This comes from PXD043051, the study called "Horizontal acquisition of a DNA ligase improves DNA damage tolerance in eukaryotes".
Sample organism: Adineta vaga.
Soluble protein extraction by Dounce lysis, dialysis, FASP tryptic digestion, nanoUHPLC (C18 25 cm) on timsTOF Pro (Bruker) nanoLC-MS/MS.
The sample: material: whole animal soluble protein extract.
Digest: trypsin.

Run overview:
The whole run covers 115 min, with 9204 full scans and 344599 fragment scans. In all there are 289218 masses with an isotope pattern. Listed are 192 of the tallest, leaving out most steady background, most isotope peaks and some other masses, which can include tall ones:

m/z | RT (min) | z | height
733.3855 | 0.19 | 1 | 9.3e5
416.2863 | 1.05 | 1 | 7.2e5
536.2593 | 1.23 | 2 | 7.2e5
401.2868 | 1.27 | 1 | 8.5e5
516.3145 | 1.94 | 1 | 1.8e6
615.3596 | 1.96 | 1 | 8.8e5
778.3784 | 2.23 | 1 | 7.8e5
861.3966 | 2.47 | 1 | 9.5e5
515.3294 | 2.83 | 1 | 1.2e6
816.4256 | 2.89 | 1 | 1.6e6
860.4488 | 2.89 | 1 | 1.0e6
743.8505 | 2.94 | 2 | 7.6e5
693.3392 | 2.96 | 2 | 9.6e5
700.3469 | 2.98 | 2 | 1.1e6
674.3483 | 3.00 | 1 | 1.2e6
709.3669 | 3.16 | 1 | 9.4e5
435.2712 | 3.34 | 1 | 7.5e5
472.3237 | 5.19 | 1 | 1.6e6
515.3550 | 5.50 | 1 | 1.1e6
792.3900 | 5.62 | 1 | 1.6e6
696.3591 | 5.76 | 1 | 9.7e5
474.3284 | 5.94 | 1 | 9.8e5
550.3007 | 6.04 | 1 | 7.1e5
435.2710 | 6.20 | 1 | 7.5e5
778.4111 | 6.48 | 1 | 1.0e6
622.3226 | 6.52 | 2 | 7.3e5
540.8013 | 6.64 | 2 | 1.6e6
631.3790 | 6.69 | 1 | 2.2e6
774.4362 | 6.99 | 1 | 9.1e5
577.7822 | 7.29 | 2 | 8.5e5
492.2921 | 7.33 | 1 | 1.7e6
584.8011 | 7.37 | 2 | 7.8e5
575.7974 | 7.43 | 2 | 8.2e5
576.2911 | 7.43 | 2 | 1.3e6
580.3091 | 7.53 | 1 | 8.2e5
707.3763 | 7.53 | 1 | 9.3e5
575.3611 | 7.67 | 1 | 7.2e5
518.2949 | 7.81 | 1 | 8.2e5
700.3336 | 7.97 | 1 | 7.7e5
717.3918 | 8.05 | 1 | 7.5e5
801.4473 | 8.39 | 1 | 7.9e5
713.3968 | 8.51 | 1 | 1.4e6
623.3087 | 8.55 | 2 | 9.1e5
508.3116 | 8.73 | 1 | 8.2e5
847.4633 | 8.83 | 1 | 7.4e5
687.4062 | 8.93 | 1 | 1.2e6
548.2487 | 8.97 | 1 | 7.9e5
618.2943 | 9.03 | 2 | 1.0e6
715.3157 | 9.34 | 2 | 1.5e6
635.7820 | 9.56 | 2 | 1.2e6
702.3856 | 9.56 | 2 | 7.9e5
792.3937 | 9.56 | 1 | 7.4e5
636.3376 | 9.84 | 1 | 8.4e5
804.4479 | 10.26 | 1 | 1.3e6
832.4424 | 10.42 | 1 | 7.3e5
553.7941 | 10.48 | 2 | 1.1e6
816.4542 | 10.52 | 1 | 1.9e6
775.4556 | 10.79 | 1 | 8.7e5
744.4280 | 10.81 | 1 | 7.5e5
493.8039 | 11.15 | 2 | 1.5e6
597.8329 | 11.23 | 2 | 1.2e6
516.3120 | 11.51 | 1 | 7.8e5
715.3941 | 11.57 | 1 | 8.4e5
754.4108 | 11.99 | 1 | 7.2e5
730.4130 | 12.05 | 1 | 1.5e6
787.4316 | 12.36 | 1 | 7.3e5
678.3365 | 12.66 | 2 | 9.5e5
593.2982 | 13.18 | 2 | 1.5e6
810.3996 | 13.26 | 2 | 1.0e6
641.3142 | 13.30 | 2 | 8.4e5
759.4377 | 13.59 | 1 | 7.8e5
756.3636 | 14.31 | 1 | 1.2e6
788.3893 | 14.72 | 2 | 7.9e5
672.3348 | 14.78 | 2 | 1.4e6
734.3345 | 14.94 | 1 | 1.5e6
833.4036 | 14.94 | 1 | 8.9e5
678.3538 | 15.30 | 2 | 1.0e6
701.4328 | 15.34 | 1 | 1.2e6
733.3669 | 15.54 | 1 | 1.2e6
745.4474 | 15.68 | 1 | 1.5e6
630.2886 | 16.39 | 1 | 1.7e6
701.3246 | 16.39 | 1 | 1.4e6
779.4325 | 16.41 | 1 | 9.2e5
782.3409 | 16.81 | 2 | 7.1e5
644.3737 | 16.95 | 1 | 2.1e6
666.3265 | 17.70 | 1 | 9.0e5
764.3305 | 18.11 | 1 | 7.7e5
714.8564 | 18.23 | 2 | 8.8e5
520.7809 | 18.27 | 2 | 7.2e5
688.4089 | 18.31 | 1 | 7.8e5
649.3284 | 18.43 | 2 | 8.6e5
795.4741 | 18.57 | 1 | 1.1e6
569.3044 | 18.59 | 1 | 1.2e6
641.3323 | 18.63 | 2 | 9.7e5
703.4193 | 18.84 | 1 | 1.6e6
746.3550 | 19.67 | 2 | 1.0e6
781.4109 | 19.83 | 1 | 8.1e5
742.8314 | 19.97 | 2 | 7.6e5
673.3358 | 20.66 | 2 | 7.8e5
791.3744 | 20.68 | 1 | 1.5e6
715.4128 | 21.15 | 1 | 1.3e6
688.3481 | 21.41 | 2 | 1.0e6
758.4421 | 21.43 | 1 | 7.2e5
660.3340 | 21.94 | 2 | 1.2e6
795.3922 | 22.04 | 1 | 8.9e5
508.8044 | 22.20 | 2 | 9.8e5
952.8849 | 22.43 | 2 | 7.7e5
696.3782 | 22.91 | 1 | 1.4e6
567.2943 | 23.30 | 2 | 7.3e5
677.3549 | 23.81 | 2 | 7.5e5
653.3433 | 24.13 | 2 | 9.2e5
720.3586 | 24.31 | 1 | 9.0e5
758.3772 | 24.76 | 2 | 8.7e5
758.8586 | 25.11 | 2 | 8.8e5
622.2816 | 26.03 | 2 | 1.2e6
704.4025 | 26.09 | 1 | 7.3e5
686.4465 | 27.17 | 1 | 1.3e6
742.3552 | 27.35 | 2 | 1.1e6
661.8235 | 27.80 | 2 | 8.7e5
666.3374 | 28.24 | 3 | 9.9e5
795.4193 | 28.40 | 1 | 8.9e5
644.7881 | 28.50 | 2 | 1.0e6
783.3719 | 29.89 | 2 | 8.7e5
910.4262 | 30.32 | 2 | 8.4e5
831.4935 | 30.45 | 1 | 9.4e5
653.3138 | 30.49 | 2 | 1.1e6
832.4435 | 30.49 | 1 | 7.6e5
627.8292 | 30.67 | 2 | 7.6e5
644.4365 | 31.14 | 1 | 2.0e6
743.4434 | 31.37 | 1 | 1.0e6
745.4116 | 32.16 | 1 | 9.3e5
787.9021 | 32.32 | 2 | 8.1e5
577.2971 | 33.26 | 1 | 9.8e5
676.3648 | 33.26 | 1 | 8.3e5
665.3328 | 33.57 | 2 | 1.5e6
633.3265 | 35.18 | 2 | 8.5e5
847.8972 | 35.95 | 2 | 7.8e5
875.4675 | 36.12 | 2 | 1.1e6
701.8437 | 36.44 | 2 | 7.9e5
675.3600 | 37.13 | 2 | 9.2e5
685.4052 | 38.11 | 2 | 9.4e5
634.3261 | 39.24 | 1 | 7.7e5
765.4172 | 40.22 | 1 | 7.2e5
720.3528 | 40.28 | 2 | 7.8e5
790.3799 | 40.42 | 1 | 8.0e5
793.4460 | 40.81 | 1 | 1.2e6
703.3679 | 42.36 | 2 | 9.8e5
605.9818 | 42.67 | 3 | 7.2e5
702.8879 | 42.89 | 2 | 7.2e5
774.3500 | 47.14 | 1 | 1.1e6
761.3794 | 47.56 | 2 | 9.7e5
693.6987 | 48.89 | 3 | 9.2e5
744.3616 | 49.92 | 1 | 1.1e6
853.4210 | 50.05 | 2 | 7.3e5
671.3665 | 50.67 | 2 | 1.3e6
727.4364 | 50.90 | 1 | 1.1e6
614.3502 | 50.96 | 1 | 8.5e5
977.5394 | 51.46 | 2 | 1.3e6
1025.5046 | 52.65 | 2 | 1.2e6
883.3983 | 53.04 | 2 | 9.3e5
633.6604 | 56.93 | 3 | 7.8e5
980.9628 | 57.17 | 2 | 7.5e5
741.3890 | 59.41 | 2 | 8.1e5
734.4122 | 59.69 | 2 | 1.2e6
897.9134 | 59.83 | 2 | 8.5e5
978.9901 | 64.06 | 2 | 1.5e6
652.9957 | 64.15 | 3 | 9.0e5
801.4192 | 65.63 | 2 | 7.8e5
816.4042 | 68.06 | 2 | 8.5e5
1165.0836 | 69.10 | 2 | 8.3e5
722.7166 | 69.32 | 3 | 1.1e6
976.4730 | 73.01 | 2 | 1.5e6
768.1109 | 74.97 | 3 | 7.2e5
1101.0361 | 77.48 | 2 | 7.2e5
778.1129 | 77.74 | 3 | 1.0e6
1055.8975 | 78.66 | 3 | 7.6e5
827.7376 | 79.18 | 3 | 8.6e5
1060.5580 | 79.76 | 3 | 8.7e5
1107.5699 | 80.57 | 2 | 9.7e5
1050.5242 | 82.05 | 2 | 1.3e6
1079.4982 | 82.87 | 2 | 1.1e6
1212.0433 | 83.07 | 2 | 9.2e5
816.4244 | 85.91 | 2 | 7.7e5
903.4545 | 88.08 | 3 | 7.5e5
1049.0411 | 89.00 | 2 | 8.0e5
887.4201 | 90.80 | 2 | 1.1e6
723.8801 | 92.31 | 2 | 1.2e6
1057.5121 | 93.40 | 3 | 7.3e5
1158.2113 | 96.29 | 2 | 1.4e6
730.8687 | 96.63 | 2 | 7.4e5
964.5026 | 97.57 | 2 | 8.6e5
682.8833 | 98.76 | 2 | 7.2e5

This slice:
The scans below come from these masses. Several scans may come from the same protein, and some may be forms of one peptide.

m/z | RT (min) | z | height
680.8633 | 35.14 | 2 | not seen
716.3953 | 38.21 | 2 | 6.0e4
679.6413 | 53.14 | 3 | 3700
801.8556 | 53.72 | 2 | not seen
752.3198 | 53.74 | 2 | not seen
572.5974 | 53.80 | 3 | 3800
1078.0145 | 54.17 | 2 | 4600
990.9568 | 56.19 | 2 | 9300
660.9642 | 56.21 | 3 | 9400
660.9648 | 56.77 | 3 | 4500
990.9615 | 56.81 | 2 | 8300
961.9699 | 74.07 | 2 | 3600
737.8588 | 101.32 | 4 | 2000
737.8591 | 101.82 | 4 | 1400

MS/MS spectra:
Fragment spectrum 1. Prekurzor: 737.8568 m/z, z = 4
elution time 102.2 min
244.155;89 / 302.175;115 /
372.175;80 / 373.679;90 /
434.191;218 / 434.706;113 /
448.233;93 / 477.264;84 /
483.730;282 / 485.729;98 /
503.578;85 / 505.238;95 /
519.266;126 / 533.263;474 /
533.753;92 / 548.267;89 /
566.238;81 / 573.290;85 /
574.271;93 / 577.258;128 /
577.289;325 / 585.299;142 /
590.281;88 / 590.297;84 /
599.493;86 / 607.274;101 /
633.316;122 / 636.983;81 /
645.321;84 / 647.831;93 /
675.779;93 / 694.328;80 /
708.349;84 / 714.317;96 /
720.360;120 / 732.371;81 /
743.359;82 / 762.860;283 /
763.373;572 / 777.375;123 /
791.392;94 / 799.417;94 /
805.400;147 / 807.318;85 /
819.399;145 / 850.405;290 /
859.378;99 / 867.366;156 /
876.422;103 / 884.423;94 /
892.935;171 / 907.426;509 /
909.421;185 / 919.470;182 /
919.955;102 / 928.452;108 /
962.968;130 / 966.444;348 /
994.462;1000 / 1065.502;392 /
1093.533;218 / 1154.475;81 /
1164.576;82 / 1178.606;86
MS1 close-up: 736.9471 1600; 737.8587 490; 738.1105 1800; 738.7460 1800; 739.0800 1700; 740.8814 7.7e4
What each peak is:
577.289: y5
763.373: y6 +W
850.405: y7 +S
907.426: y8 +G
994.462: y9 +S
1093.533: y10 +V
1164.576: y11 +A
566.238: b5
867.366: b8 +VSD
434.191: b8++
966.444: b9 +V
483.730: b9++
1065.502: b10 +V
533.263: b10++
1178.606: b11 +I
633.316: b12++ +S
762.860: b15++ +SDG
819.399: b16++ +L
892.935: b17++ +F
928.452: b18++ +A
791.392: b23+++
373.679: y6-NH3++
574.271: y11-NH3++
732.371: y14-H2O++
Candidate: GHSHFVSDVVISSDGLFAVSGSWDSSLR (secure)

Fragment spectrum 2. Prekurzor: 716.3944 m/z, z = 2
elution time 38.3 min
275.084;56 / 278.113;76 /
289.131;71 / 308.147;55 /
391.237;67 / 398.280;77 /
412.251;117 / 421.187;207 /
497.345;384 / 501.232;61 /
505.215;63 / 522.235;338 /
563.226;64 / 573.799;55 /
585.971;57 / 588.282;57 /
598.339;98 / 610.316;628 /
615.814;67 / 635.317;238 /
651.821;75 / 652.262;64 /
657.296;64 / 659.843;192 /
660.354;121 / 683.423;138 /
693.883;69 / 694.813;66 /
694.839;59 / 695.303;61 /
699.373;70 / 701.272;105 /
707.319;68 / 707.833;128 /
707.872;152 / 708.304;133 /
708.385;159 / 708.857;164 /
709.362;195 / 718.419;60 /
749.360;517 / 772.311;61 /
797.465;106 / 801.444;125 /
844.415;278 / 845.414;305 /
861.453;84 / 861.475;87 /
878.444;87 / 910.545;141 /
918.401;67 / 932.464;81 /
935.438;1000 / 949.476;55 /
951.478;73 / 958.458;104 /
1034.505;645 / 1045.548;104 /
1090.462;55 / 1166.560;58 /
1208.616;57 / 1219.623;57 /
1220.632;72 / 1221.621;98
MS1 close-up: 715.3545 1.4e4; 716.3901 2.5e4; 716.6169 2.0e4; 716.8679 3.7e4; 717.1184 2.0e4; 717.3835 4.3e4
What each peak is:
421.187: y3 +NC[Carbamidomethyl]K
522.235: y4 +T
635.317: y5 +L
749.360: y6 +N
935.438: y7 +W
1034.505: y8 +V
1219.623: y9 +K[Carbamidomethyl]
610.316: y9++
659.843: y10++ +V
398.280: b3 +LVK[Carbamidomethyl]
497.345: b4 +V
683.423: b5 +W
797.465: b6 +N
910.545: b7 +L
289.131: y2-H2O
707.872: precursor-NH3++
1220.632: y9 isotope
Candidate: LVK[Carbamidomethyl]VWNLTNC[Carbamidomethyl]K (probable)

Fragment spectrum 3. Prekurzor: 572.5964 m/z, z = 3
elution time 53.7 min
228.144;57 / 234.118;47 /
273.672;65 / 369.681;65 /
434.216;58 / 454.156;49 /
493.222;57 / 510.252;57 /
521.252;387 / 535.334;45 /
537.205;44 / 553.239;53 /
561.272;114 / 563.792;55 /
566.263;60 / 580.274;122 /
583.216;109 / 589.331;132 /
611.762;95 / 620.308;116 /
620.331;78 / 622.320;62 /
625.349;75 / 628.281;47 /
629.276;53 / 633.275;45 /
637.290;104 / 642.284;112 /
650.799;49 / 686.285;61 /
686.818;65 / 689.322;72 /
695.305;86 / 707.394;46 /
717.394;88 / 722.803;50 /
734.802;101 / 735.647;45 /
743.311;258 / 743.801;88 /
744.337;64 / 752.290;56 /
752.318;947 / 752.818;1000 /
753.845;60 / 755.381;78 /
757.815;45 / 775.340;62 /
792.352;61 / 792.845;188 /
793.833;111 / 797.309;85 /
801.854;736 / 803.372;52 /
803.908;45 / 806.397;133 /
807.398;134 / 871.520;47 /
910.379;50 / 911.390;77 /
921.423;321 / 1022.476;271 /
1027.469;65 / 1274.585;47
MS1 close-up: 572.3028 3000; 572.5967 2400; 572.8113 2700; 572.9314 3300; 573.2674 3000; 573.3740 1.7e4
What each peak is:
434.216: y3 +C[Carbamidomethyl]VR
521.252: y4 +S
620.308: y5 +V
806.397: y6 +W
921.423: y7 +D
1022.476: y8 +T
580.274: y9++ +H
637.290: y10++ +N
752.318: y12++ +DD
801.854: y13++ +V
910.379: b8
628.281: y10-H2O++
686.285: y11-NH3++
743.311: y12-H2O++
743.801: y12-NH3++
792.845: y13-H2O++
633.275: b11-NH3++
752.818: y12++ isotope
807.398: y6 isotope
Candidate: IVDDNHTDWVSC[Carbamidomethyl]VR (secure)

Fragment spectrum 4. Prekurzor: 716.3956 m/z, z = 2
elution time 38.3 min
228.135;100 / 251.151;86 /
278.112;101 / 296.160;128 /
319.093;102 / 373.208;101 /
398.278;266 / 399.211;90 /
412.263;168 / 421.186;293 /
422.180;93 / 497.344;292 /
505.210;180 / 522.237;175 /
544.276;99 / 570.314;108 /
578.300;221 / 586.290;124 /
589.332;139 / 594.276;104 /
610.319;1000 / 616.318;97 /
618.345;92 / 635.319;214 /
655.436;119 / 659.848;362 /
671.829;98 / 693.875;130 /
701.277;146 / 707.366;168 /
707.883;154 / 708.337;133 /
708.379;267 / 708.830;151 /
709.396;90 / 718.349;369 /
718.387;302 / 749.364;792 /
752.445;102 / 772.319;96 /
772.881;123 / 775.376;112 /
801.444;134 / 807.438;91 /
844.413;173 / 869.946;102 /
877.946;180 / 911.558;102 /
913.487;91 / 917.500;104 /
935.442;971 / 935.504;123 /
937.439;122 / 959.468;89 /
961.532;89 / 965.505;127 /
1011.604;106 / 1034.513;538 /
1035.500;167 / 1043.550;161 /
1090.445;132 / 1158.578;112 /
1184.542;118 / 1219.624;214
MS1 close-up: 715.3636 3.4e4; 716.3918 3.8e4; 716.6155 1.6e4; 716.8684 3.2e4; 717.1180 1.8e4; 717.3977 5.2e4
Same precursor as scan 2 and at about the same time. Shared peaks include that scan's y4, y5, y6, y7, y8, y9, y9++ and y10++.
What each peak is:
421.186: y3 +NC[Carbamidomethyl]K
522.237: y4 +T
635.319: y5 +L
749.364: y6 +N
935.442: y7 +W
1034.513: y8 +V
1219.624: y9 +K[Carbamidomethyl]
610.319: y9++
659.848: y10++ +V
398.278: b3 +LVK[Carbamidomethyl]
497.344: b4 +V
1011.604: b8
505.210: y4-NH3
707.883: precursor-NH3++
228.135: internal NL
Candidate: LVK[Carbamidomethyl]VWNLTNC[Carbamidomethyl]K (probable)

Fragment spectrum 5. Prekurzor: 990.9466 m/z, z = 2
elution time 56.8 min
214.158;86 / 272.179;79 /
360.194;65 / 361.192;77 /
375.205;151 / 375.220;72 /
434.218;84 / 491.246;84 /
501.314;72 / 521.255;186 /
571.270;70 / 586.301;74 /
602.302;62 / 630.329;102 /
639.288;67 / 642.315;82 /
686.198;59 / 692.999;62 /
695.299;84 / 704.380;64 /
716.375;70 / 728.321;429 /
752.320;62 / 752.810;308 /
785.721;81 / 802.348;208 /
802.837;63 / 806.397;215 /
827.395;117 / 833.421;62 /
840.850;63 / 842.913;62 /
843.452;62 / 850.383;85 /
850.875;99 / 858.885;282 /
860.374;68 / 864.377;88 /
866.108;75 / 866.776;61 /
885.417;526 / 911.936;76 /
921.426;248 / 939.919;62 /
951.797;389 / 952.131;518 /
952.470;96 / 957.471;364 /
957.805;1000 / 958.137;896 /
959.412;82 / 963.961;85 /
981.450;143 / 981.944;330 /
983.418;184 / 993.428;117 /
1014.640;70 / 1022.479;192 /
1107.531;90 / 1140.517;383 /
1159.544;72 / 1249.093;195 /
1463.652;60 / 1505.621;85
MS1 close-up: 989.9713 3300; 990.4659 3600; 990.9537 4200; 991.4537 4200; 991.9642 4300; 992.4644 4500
Against scan 3, the neutral mass is about 265.11 Da heavier. Shared peaks include scan 3's y3, y4, y6, y7 and y8.
What each peak is:
434.218: y3 +C[Carbamidomethyl]VR
521.255: y4 +S
806.397: y6 +WV
921.426: y7 +D
1022.479: y8 +T
1159.544: y9 +H
695.299: y11++ +DN[Deamidated]
752.810: y12++ +D
802.348: y13++ +V
858.885: y14++ +I
959.412: b8
602.302: y5-H2O
571.270: y9-H2O++
850.383: y14-NH3++
360.194: b3-H2O
981.944: precursor-H2O++
Candidate: YTIVDDN[Deamidated]HTDWVSC[Carbamidomethyl]VR (probable)

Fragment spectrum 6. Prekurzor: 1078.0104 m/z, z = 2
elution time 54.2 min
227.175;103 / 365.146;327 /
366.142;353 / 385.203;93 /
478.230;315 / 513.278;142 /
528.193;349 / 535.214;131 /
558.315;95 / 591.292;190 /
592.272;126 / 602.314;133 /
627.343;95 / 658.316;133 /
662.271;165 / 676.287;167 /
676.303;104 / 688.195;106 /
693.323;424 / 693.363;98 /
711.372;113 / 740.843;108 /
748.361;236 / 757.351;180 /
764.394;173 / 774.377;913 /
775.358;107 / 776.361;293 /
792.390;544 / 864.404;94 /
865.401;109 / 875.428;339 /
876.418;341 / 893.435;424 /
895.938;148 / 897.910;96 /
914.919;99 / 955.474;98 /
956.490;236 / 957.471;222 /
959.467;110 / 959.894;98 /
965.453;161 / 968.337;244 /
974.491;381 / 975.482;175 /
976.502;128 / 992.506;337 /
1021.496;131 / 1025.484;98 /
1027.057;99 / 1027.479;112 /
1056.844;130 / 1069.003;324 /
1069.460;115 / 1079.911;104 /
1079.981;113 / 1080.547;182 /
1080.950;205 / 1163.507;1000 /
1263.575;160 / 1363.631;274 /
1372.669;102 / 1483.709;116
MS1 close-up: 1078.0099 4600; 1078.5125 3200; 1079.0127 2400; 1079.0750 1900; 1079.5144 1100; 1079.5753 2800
What each peak is:
864.404: y9
1163.507: y12 +SPD
1363.631: y14 +TV
895.938: y18++
365.146: b3 +NSY
478.230: b4 +I
592.272: b5 +N
693.323: b6 +T
792.390: b7 +V
893.435: b8 +T
992.506: b9 +V
774.377: b7-H2O
775.358: b7-NH3
875.428: b8-H2O
876.418: b8-NH3
974.491: b9-H2O
975.482: b9-NH3
764.394: a7
1069.003: precursor-H2O++
Candidate: NSYINTVTVSPDGSLC[Carbamidomethyl]ASGGR (probable)

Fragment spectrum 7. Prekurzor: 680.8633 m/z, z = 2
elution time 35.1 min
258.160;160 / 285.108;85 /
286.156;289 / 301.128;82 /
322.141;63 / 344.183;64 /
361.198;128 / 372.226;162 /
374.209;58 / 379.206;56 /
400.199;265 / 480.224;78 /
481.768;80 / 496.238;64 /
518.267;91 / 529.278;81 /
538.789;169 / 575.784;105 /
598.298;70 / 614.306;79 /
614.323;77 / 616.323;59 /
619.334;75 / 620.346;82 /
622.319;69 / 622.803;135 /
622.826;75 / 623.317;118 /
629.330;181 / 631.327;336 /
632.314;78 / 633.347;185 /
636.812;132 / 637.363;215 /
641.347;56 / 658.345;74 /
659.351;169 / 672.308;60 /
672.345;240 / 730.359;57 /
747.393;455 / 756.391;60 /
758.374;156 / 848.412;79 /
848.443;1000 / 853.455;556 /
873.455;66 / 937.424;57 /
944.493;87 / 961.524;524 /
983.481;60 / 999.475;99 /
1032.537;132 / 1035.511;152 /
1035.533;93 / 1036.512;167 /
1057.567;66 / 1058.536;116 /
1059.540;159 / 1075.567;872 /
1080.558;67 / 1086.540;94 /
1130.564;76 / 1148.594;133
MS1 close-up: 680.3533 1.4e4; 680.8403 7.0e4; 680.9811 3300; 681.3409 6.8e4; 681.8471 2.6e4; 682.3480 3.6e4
What each peak is:
633.347: y4
747.393: y5 +N
848.443: y6 +T
961.524: y7 +L
1075.567: y8 +N
631.327: y9++ +W
286.156: b2 +VW
400.199: b3 +N
614.323: b5 +LT
616.323: y4-NH3
730.359: y5-NH3
944.493: y7-NH3
1057.567: y8-H2O
1058.536: y8-NH3
529.278: y8-H2O++
622.319: y9-H2O++
622.803: y9-NH3++
258.160: a2
672.345: precursor-NH3++
301.128: internal WN
622.826: y9-H2O++ isotope
Candidate: VWNLTNC[Carbamidomethyl]K[Carbamidomethyl]LR (favoured)

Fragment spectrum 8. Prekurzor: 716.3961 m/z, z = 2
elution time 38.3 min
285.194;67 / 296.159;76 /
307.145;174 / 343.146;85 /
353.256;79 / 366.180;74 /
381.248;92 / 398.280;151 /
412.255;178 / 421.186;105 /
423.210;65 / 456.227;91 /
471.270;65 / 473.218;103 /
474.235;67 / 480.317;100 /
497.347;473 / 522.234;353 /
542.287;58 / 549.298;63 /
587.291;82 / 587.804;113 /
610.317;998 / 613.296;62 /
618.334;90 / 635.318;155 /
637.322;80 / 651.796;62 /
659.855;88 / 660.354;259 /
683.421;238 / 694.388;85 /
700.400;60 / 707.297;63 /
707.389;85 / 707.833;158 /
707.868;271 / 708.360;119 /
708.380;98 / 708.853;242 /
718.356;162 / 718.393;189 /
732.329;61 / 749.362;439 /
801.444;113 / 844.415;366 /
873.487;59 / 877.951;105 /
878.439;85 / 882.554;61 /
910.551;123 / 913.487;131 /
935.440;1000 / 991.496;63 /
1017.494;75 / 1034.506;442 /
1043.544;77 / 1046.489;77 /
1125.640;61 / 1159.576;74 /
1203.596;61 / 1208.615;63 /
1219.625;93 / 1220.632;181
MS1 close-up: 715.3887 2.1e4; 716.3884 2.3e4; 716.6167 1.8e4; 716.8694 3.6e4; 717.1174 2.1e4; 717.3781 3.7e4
What each peak is: none
Candidate: unknown

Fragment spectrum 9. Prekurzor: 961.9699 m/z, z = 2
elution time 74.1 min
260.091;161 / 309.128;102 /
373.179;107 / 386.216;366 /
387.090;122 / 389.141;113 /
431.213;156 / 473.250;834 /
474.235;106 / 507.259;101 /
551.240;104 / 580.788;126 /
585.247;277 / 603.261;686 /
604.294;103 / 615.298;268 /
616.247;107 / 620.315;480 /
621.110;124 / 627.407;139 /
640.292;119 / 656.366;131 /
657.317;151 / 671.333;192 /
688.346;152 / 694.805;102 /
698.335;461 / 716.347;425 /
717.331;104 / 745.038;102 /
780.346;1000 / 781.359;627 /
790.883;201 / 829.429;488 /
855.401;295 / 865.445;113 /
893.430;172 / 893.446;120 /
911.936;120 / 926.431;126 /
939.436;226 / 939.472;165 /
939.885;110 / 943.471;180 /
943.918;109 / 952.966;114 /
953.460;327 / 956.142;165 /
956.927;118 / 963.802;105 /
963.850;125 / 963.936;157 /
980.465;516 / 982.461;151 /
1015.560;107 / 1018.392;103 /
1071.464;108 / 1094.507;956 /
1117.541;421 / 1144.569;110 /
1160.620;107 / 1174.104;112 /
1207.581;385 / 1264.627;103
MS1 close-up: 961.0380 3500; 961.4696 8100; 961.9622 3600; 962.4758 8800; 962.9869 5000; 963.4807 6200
What each peak is:
386.216: y3 +PNR
473.250: y4 +S
620.315: y5 +F
780.346: y6 +C[Carbamidomethyl]
893.430: y7 +L
980.465: y8 +S
1094.507: y9 +N
1207.581: y10 +I
604.294: y10++
431.213: b4
603.261: b6 +GD
716.347: b7 +I
829.429: b8 +I
943.471: b9 +N
585.247: b6-H2O
698.335: b7-H2O
688.346: a7
952.966: precursor-H2O++
953.460: precursor-NH3++
Candidate: TLESGDIINSLC[Carbamidomethyl]FSPNR (secure)

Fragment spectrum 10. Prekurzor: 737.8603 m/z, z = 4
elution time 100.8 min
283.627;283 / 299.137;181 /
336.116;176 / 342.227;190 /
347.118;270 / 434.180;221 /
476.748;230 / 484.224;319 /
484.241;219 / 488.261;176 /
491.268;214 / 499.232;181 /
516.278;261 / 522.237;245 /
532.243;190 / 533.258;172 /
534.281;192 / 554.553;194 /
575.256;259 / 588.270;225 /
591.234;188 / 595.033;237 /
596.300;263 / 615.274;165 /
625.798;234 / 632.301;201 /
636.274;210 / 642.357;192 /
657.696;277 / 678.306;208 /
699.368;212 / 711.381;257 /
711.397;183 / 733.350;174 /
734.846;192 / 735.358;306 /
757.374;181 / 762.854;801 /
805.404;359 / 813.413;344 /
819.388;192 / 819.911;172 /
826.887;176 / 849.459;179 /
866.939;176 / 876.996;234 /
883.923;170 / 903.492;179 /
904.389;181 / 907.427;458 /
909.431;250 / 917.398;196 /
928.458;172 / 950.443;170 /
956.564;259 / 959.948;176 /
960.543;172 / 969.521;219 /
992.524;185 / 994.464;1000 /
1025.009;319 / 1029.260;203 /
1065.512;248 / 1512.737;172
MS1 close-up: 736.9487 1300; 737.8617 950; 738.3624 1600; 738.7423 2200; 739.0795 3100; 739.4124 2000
The same precursor as scan 1. Recurring here: scan 1's b10, b10++, b15++, b16++, b18++, y8 and y9.
What each peak is:
907.427: y8
994.464: y9 +S
283.627: b5++
1065.512: b10
533.258: b10++
762.854: b15++
819.388: b16++ +L
928.458: b18++ +FA
883.923: b17-H2O++
733.350: precursor-H2O++++
347.118: internal SSDG
Candidate: GHSHFVSDVVISSDGLFAVSGSWDSSLR (probable)

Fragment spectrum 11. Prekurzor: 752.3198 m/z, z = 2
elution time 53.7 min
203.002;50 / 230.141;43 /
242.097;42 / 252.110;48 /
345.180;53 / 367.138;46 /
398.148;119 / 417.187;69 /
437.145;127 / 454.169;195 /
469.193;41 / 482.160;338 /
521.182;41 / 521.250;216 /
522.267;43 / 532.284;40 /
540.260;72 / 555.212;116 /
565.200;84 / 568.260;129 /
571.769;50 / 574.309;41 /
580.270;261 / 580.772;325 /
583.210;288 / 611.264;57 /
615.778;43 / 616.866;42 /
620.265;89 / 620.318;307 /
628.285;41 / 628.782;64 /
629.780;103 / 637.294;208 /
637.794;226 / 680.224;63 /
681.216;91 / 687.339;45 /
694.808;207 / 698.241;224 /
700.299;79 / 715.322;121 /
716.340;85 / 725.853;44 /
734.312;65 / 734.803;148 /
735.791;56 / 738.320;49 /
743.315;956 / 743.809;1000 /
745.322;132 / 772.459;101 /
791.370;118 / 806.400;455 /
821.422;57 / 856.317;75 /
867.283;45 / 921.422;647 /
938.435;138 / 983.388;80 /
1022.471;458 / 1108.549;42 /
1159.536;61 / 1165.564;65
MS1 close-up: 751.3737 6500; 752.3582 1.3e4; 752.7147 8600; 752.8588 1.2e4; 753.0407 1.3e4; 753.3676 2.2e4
Relative to scan 3, the neutral mass is about 212.14 Da lighter. Recurring here: scan 3's y4, y5, y6, y7, y8, y9++ and y10++. Moved by the same mass: scan 3's b8 to 698.241 (b6 here).
What each peak is:
521.250: y4
620.318: y5 +V
806.400: y6 +W
921.422: y7 +D
1022.471: y8 +T
1159.536: y9 +H
580.270: y9++
637.294: y10++ +N
694.808: y11++ +D
482.160: b4
583.210: b5 +T
698.241: b6 +D
983.388: b8 +WV
417.187: y3-NH3
628.285: y10-H2O++
628.782: y10-NH3++
565.200: b5-H2O
680.224: b6-H2O
681.216: b6-NH3
867.283: b7-NH3
454.169: a4
555.212: a5
743.315: precursor-H2O++
743.809: precursor-NH3++
252.110: internal NH
367.138: internal DNH
580.772: y9++ isotope
637.794: y10++ isotope
Candidate: DDNHTDWVSC[Carbamidomethyl]VR (secure)

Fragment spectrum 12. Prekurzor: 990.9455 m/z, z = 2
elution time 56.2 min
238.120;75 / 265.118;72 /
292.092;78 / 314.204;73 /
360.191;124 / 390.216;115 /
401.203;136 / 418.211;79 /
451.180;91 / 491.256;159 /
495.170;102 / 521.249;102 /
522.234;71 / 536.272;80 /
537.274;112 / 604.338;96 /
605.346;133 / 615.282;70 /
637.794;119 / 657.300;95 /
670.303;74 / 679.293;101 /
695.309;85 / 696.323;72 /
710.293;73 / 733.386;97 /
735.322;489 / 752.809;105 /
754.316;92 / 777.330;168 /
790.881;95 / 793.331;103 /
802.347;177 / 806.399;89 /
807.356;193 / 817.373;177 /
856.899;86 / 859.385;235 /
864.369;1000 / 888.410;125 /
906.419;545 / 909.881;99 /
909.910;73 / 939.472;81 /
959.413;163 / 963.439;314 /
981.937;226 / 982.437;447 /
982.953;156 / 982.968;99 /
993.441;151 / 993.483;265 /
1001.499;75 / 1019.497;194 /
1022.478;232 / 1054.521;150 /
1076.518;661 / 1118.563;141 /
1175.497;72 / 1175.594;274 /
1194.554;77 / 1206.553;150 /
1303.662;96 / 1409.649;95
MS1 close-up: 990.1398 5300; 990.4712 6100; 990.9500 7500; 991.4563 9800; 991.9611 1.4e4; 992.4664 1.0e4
The same precursor as scan 5. Shared peaks include that scan's b8, y4, y6, y8, y11++, y12++ and y13++.
What each peak is:
521.249: y4
806.399: y6 +WV
1022.478: y8 +TD
637.794: y10++ +N[Deamidated]H
695.309: y11++ +D
752.809: y12++ +D
802.347: y13++ +V
265.118: b2 +YT
959.413: b8
1175.497: b10 +TD
793.331: y13-H2O++
360.191: b3-H2O
981.937: precursor-H2O++
982.437: precursor-NH3++
Candidate: YTIVDDN[Deamidated]HTDWVSC[Carbamidomethyl]VR (probable)

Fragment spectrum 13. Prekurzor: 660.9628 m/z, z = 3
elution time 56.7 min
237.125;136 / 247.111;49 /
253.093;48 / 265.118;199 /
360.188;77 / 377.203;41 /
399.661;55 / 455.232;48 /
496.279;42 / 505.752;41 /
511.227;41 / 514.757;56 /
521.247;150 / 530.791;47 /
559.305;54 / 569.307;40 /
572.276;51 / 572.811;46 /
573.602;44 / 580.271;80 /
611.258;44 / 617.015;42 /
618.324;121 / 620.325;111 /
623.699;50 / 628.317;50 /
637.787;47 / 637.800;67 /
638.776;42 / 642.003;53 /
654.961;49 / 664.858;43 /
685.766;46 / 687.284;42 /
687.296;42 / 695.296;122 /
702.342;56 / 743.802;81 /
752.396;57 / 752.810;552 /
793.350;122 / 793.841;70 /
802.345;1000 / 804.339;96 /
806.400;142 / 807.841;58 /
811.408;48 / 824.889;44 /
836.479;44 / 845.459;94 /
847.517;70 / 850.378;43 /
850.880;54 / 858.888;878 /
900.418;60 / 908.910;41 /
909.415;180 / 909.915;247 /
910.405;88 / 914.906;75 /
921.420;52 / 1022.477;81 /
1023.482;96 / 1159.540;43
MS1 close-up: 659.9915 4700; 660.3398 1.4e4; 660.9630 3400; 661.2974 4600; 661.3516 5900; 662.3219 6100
The same neutral mass as scan 12, at another charge and at about the same time. Shared peaks include that scan's b2, y4, y6, y8, y10++, y11++, y12++ and y13++.
What each peak is:
521.247: y4
620.325: y5 +V
806.400: y6 +W
921.420: y7 +D
1022.477: y8 +T
1159.540: y9 +H
580.271: y9++
637.787: y10++ +N[Deamidated]
695.296: y11++ +D
752.810: y12++ +D
802.345: y13++ +V
858.888: y14++ +I
909.415: y15++ +T
265.118: b2 +YT
743.802: y12-H2O++
793.350: y13-H2O++
793.841: y13-NH3++
850.378: y14-NH3++
900.418: y15-H2O++
247.111: b2-H2O
360.188: b3-H2O
804.339: b7-H2O
237.125: a2
654.961: precursor-H2O+++
253.093: internal N[Deamidated]H
850.880: y14-NH3++ isotope
909.915: y15++ isotope
1023.482: y8 isotope
Candidate: YTIVDDN[Deamidated]HTDWVSC[Carbamidomethyl]VR (secure)

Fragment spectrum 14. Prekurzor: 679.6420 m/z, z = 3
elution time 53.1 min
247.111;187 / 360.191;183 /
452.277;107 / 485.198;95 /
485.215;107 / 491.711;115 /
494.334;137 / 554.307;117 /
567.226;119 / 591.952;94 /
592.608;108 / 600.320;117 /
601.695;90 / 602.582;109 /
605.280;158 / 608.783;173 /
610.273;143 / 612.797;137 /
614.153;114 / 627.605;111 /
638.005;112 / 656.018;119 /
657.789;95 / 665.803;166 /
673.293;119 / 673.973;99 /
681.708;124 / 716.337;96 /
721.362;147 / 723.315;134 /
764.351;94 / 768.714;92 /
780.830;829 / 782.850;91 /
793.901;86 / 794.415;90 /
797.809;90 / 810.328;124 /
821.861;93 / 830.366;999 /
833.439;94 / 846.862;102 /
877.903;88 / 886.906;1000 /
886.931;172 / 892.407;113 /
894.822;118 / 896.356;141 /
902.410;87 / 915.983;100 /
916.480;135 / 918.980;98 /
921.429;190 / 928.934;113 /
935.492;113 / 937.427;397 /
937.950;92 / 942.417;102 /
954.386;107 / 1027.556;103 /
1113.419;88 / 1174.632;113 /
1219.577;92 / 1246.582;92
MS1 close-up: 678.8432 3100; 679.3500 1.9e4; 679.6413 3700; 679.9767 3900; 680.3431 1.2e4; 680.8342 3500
Relative to scan 5, this peptide measures about 56.03 Da heavier. Recurring here: scan 5's y7. Shifted by that mass, divided by the ion's charge: scan 5's y11++ to 723.315, y12++ to 780.830, y13++ to 830.366, y14++ to 886.906.
What each peak is:
921.429: y7
608.783: y9++ +H[Carbamidomethyl]T
665.803: y10++ +N
723.315: y11++ +D
780.830: y12++ +D
830.366: y13++ +V
886.906: y14++ +I
937.427: y15++ +T
877.903: y14-H2O++
247.111: b2-H2O
360.191: b3-H2O
673.973: precursor-NH3+++
Candidate: YTIVDDNH[Carbamidomethyl]TDWVSC[Carbamidomethyl]VR (favoured)

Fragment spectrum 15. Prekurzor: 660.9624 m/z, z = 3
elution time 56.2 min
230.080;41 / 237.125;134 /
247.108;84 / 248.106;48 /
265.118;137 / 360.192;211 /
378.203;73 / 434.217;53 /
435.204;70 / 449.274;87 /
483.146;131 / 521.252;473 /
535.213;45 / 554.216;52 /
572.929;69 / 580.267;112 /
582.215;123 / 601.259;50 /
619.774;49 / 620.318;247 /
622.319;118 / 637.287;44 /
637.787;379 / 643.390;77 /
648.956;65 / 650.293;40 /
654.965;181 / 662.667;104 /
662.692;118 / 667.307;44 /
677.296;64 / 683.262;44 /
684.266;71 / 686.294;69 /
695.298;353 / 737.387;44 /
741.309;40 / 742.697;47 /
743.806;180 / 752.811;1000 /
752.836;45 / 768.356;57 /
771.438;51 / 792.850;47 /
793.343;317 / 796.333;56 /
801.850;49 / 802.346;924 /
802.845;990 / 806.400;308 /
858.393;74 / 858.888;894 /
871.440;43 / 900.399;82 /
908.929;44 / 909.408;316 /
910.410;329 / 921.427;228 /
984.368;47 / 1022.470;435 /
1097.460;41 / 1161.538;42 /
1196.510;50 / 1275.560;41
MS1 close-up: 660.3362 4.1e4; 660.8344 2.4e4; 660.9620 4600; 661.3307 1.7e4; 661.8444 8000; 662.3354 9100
The same precursor as scan 13. The peaks in common include scan 13's y8, y9++, y10++, y11++, y12++, y13++, y14++ and y15++.
What each peak is:
434.217: y3 +C[Carbamidomethyl]VR
521.252: y4 +S
620.318: y5 +V
806.400: y6 +W
921.427: y7 +D
1022.470: y8 +T
580.267: y9++ +H
637.787: y10++ +N[Deamidated]
695.298: y11++ +D
752.811: y12++ +D
802.346: y13++ +V
858.888: y14++ +I
572.929: y14+++
909.408: y15++ +T
265.118: b2 +YT
378.203: b3 +I
686.294: y11-H2O++
743.806: y12-H2O++
793.343: y13-H2O++
900.399: y15-H2O++
247.108: b2-H2O
360.192: b3-H2O
237.125: a2
654.965: precursor-H2O+++
483.146: internal DDN[Deamidated]H
802.845: y13++ isotope
Candidate: YTIVDDN[Deamidated]HTDWVSC[Carbamidomethyl]VR (secure)

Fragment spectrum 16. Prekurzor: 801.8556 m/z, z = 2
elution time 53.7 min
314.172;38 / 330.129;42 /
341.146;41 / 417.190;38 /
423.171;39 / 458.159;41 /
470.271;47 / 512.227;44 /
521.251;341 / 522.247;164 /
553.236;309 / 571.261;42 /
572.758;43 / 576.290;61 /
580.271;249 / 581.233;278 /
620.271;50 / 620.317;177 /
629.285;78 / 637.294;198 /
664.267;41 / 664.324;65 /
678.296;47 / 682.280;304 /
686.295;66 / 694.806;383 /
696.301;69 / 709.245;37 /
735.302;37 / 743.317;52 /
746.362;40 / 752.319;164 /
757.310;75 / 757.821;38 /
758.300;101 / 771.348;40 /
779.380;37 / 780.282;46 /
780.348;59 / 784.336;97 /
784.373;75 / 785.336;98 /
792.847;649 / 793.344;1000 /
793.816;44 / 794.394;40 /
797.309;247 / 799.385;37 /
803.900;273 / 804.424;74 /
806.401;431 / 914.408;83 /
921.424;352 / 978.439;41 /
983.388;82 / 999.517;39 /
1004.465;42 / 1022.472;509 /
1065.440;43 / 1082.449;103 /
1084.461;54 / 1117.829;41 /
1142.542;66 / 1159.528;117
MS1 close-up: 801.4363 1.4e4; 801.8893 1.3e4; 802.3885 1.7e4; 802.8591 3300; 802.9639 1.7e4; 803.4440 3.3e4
Compared with scan 11, the neutral mass is about 99.07 Da heavier. Recurring here: scan 11's y5, y6, y7, y8, y9, y9++, y10++ and y11++. Moved by the same mass: that scan's b4 to 581.233 (b5 here), b5 to 682.280 (b6 here), b6 to 797.309 (b7 here), b8 to 1082.449 (b9 here).
What each peak is:
521.251: y4
620.317: y5 +V
806.401: y6 +W
921.424: y7 +D
1022.472: y8 +T
1159.528: y9 +H
580.271: y9++
637.294: y10++ +N
694.806: y11++ +D
752.319: y12++ +D
330.129: b3 +VDD
581.233: b5 +NH
682.280: b6 +T
797.309: b7 +D
983.388: b8 +W
1082.449: b9 +V
417.190: y3-NH3
1004.465: y8-H2O
571.261: y9-H2O++
686.295: y11-NH3++
743.317: y12-H2O++
664.267: b6-H2O
780.282: b7-NH3
1065.440: b9-NH3
553.236: a5
792.847: precursor-H2O++
793.344: precursor-NH3++
Candidate: VDDNHTDWVSC[Carbamidomethyl]VR (secure)

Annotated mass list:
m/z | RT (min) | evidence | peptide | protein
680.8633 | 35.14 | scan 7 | VWNLTNC[Carbamidomethyl]K[Carbamidomethyl]LR (uncertain) | a variant or close relative of Small ribosomal subunit protein RACK1 (A0A816CL93), if the peptide is right
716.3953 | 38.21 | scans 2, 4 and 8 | LVK[Carbamidomethyl]VWNLTNC[Carbamidomethyl]K | a variant or close relative of Small ribosomal subunit protein RACK1 (A0A816CL93)
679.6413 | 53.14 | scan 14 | YTIVDDNH[Carbamidomethyl]TDWVSC[Carbamidomethyl]VR (uncertain) | a variant or close relative of Small ribosomal subunit protein RACK1 (A0A816CL93), if the peptide is right
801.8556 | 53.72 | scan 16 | VDDNHTDWVSC[Carbamidomethyl]VR | a variant or close relative of Small ribosomal subunit protein RACK1 (A0A816CL93)
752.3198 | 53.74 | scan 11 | DDNHTDWVSC[Carbamidomethyl]VR | a variant or close relative of Small ribosomal subunit protein RACK1 (A0A816CL93)
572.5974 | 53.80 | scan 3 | IVDDNHTDWVSC[Carbamidomethyl]VR | a variant or close relative of Small ribosomal subunit protein RACK1 (A0A816CL93)
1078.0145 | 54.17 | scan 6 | NSYINTVTVSPDGSLC[Carbamidomethyl]ASGGR | a variant or close relative of Small ribosomal subunit protein RACK1 (A0A816CL93)
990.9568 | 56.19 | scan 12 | YTIVDDN[Deamidated]HTDWVSC[Carbamidomethyl]VR | a variant or close relative of Small ribosomal subunit protein RACK1 (A0A816CL93)
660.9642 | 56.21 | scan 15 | YTIVDDN[Deamidated]HTDWVSC[Carbamidomethyl]VR | a variant or close relative of Small ribosomal subunit protein RACK1 (A0A816CL93)
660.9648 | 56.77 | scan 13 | YTIVDDN[Deamidated]HTDWVSC[Carbamidomethyl]VR | a variant or close relative of Small ribosomal subunit protein RACK1 (A0A816CL93)
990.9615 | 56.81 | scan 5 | YTIVDDN[Deamidated]HTDWVSC[Carbamidomethyl]VR | a variant or close relative of Small ribosomal subunit protein RACK1 (A0A816CL93)
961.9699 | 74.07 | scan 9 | TLESGDIINSLC[Carbamidomethyl]FSPNR | a variant or close relative of Small ribosomal subunit protein RACK1 (A0A816CL93)
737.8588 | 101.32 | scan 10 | GHSHFVSDVVISSDGLFAVSGSWDSSLR | a variant or close relative of Small ribosomal subunit protein RACK1 (A0A816CL93)
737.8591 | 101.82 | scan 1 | GHSHFVSDVVISSDGLFAVSGSWDSSLR | a variant or close relative of Small ribosomal subunit protein RACK1 (A0A816CL93)

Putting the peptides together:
- Scans 1, 2, 3, 4, 5, 6, 9, 10, 11, 12, 13, 15 and 16: 8 peptides of Small ribosomal subunit protein RACK1 (BJG266_LOCUS23720, A0A816CL93, Adineta steineri) or of its close relatives. Scans 7 and 14 may belong here too.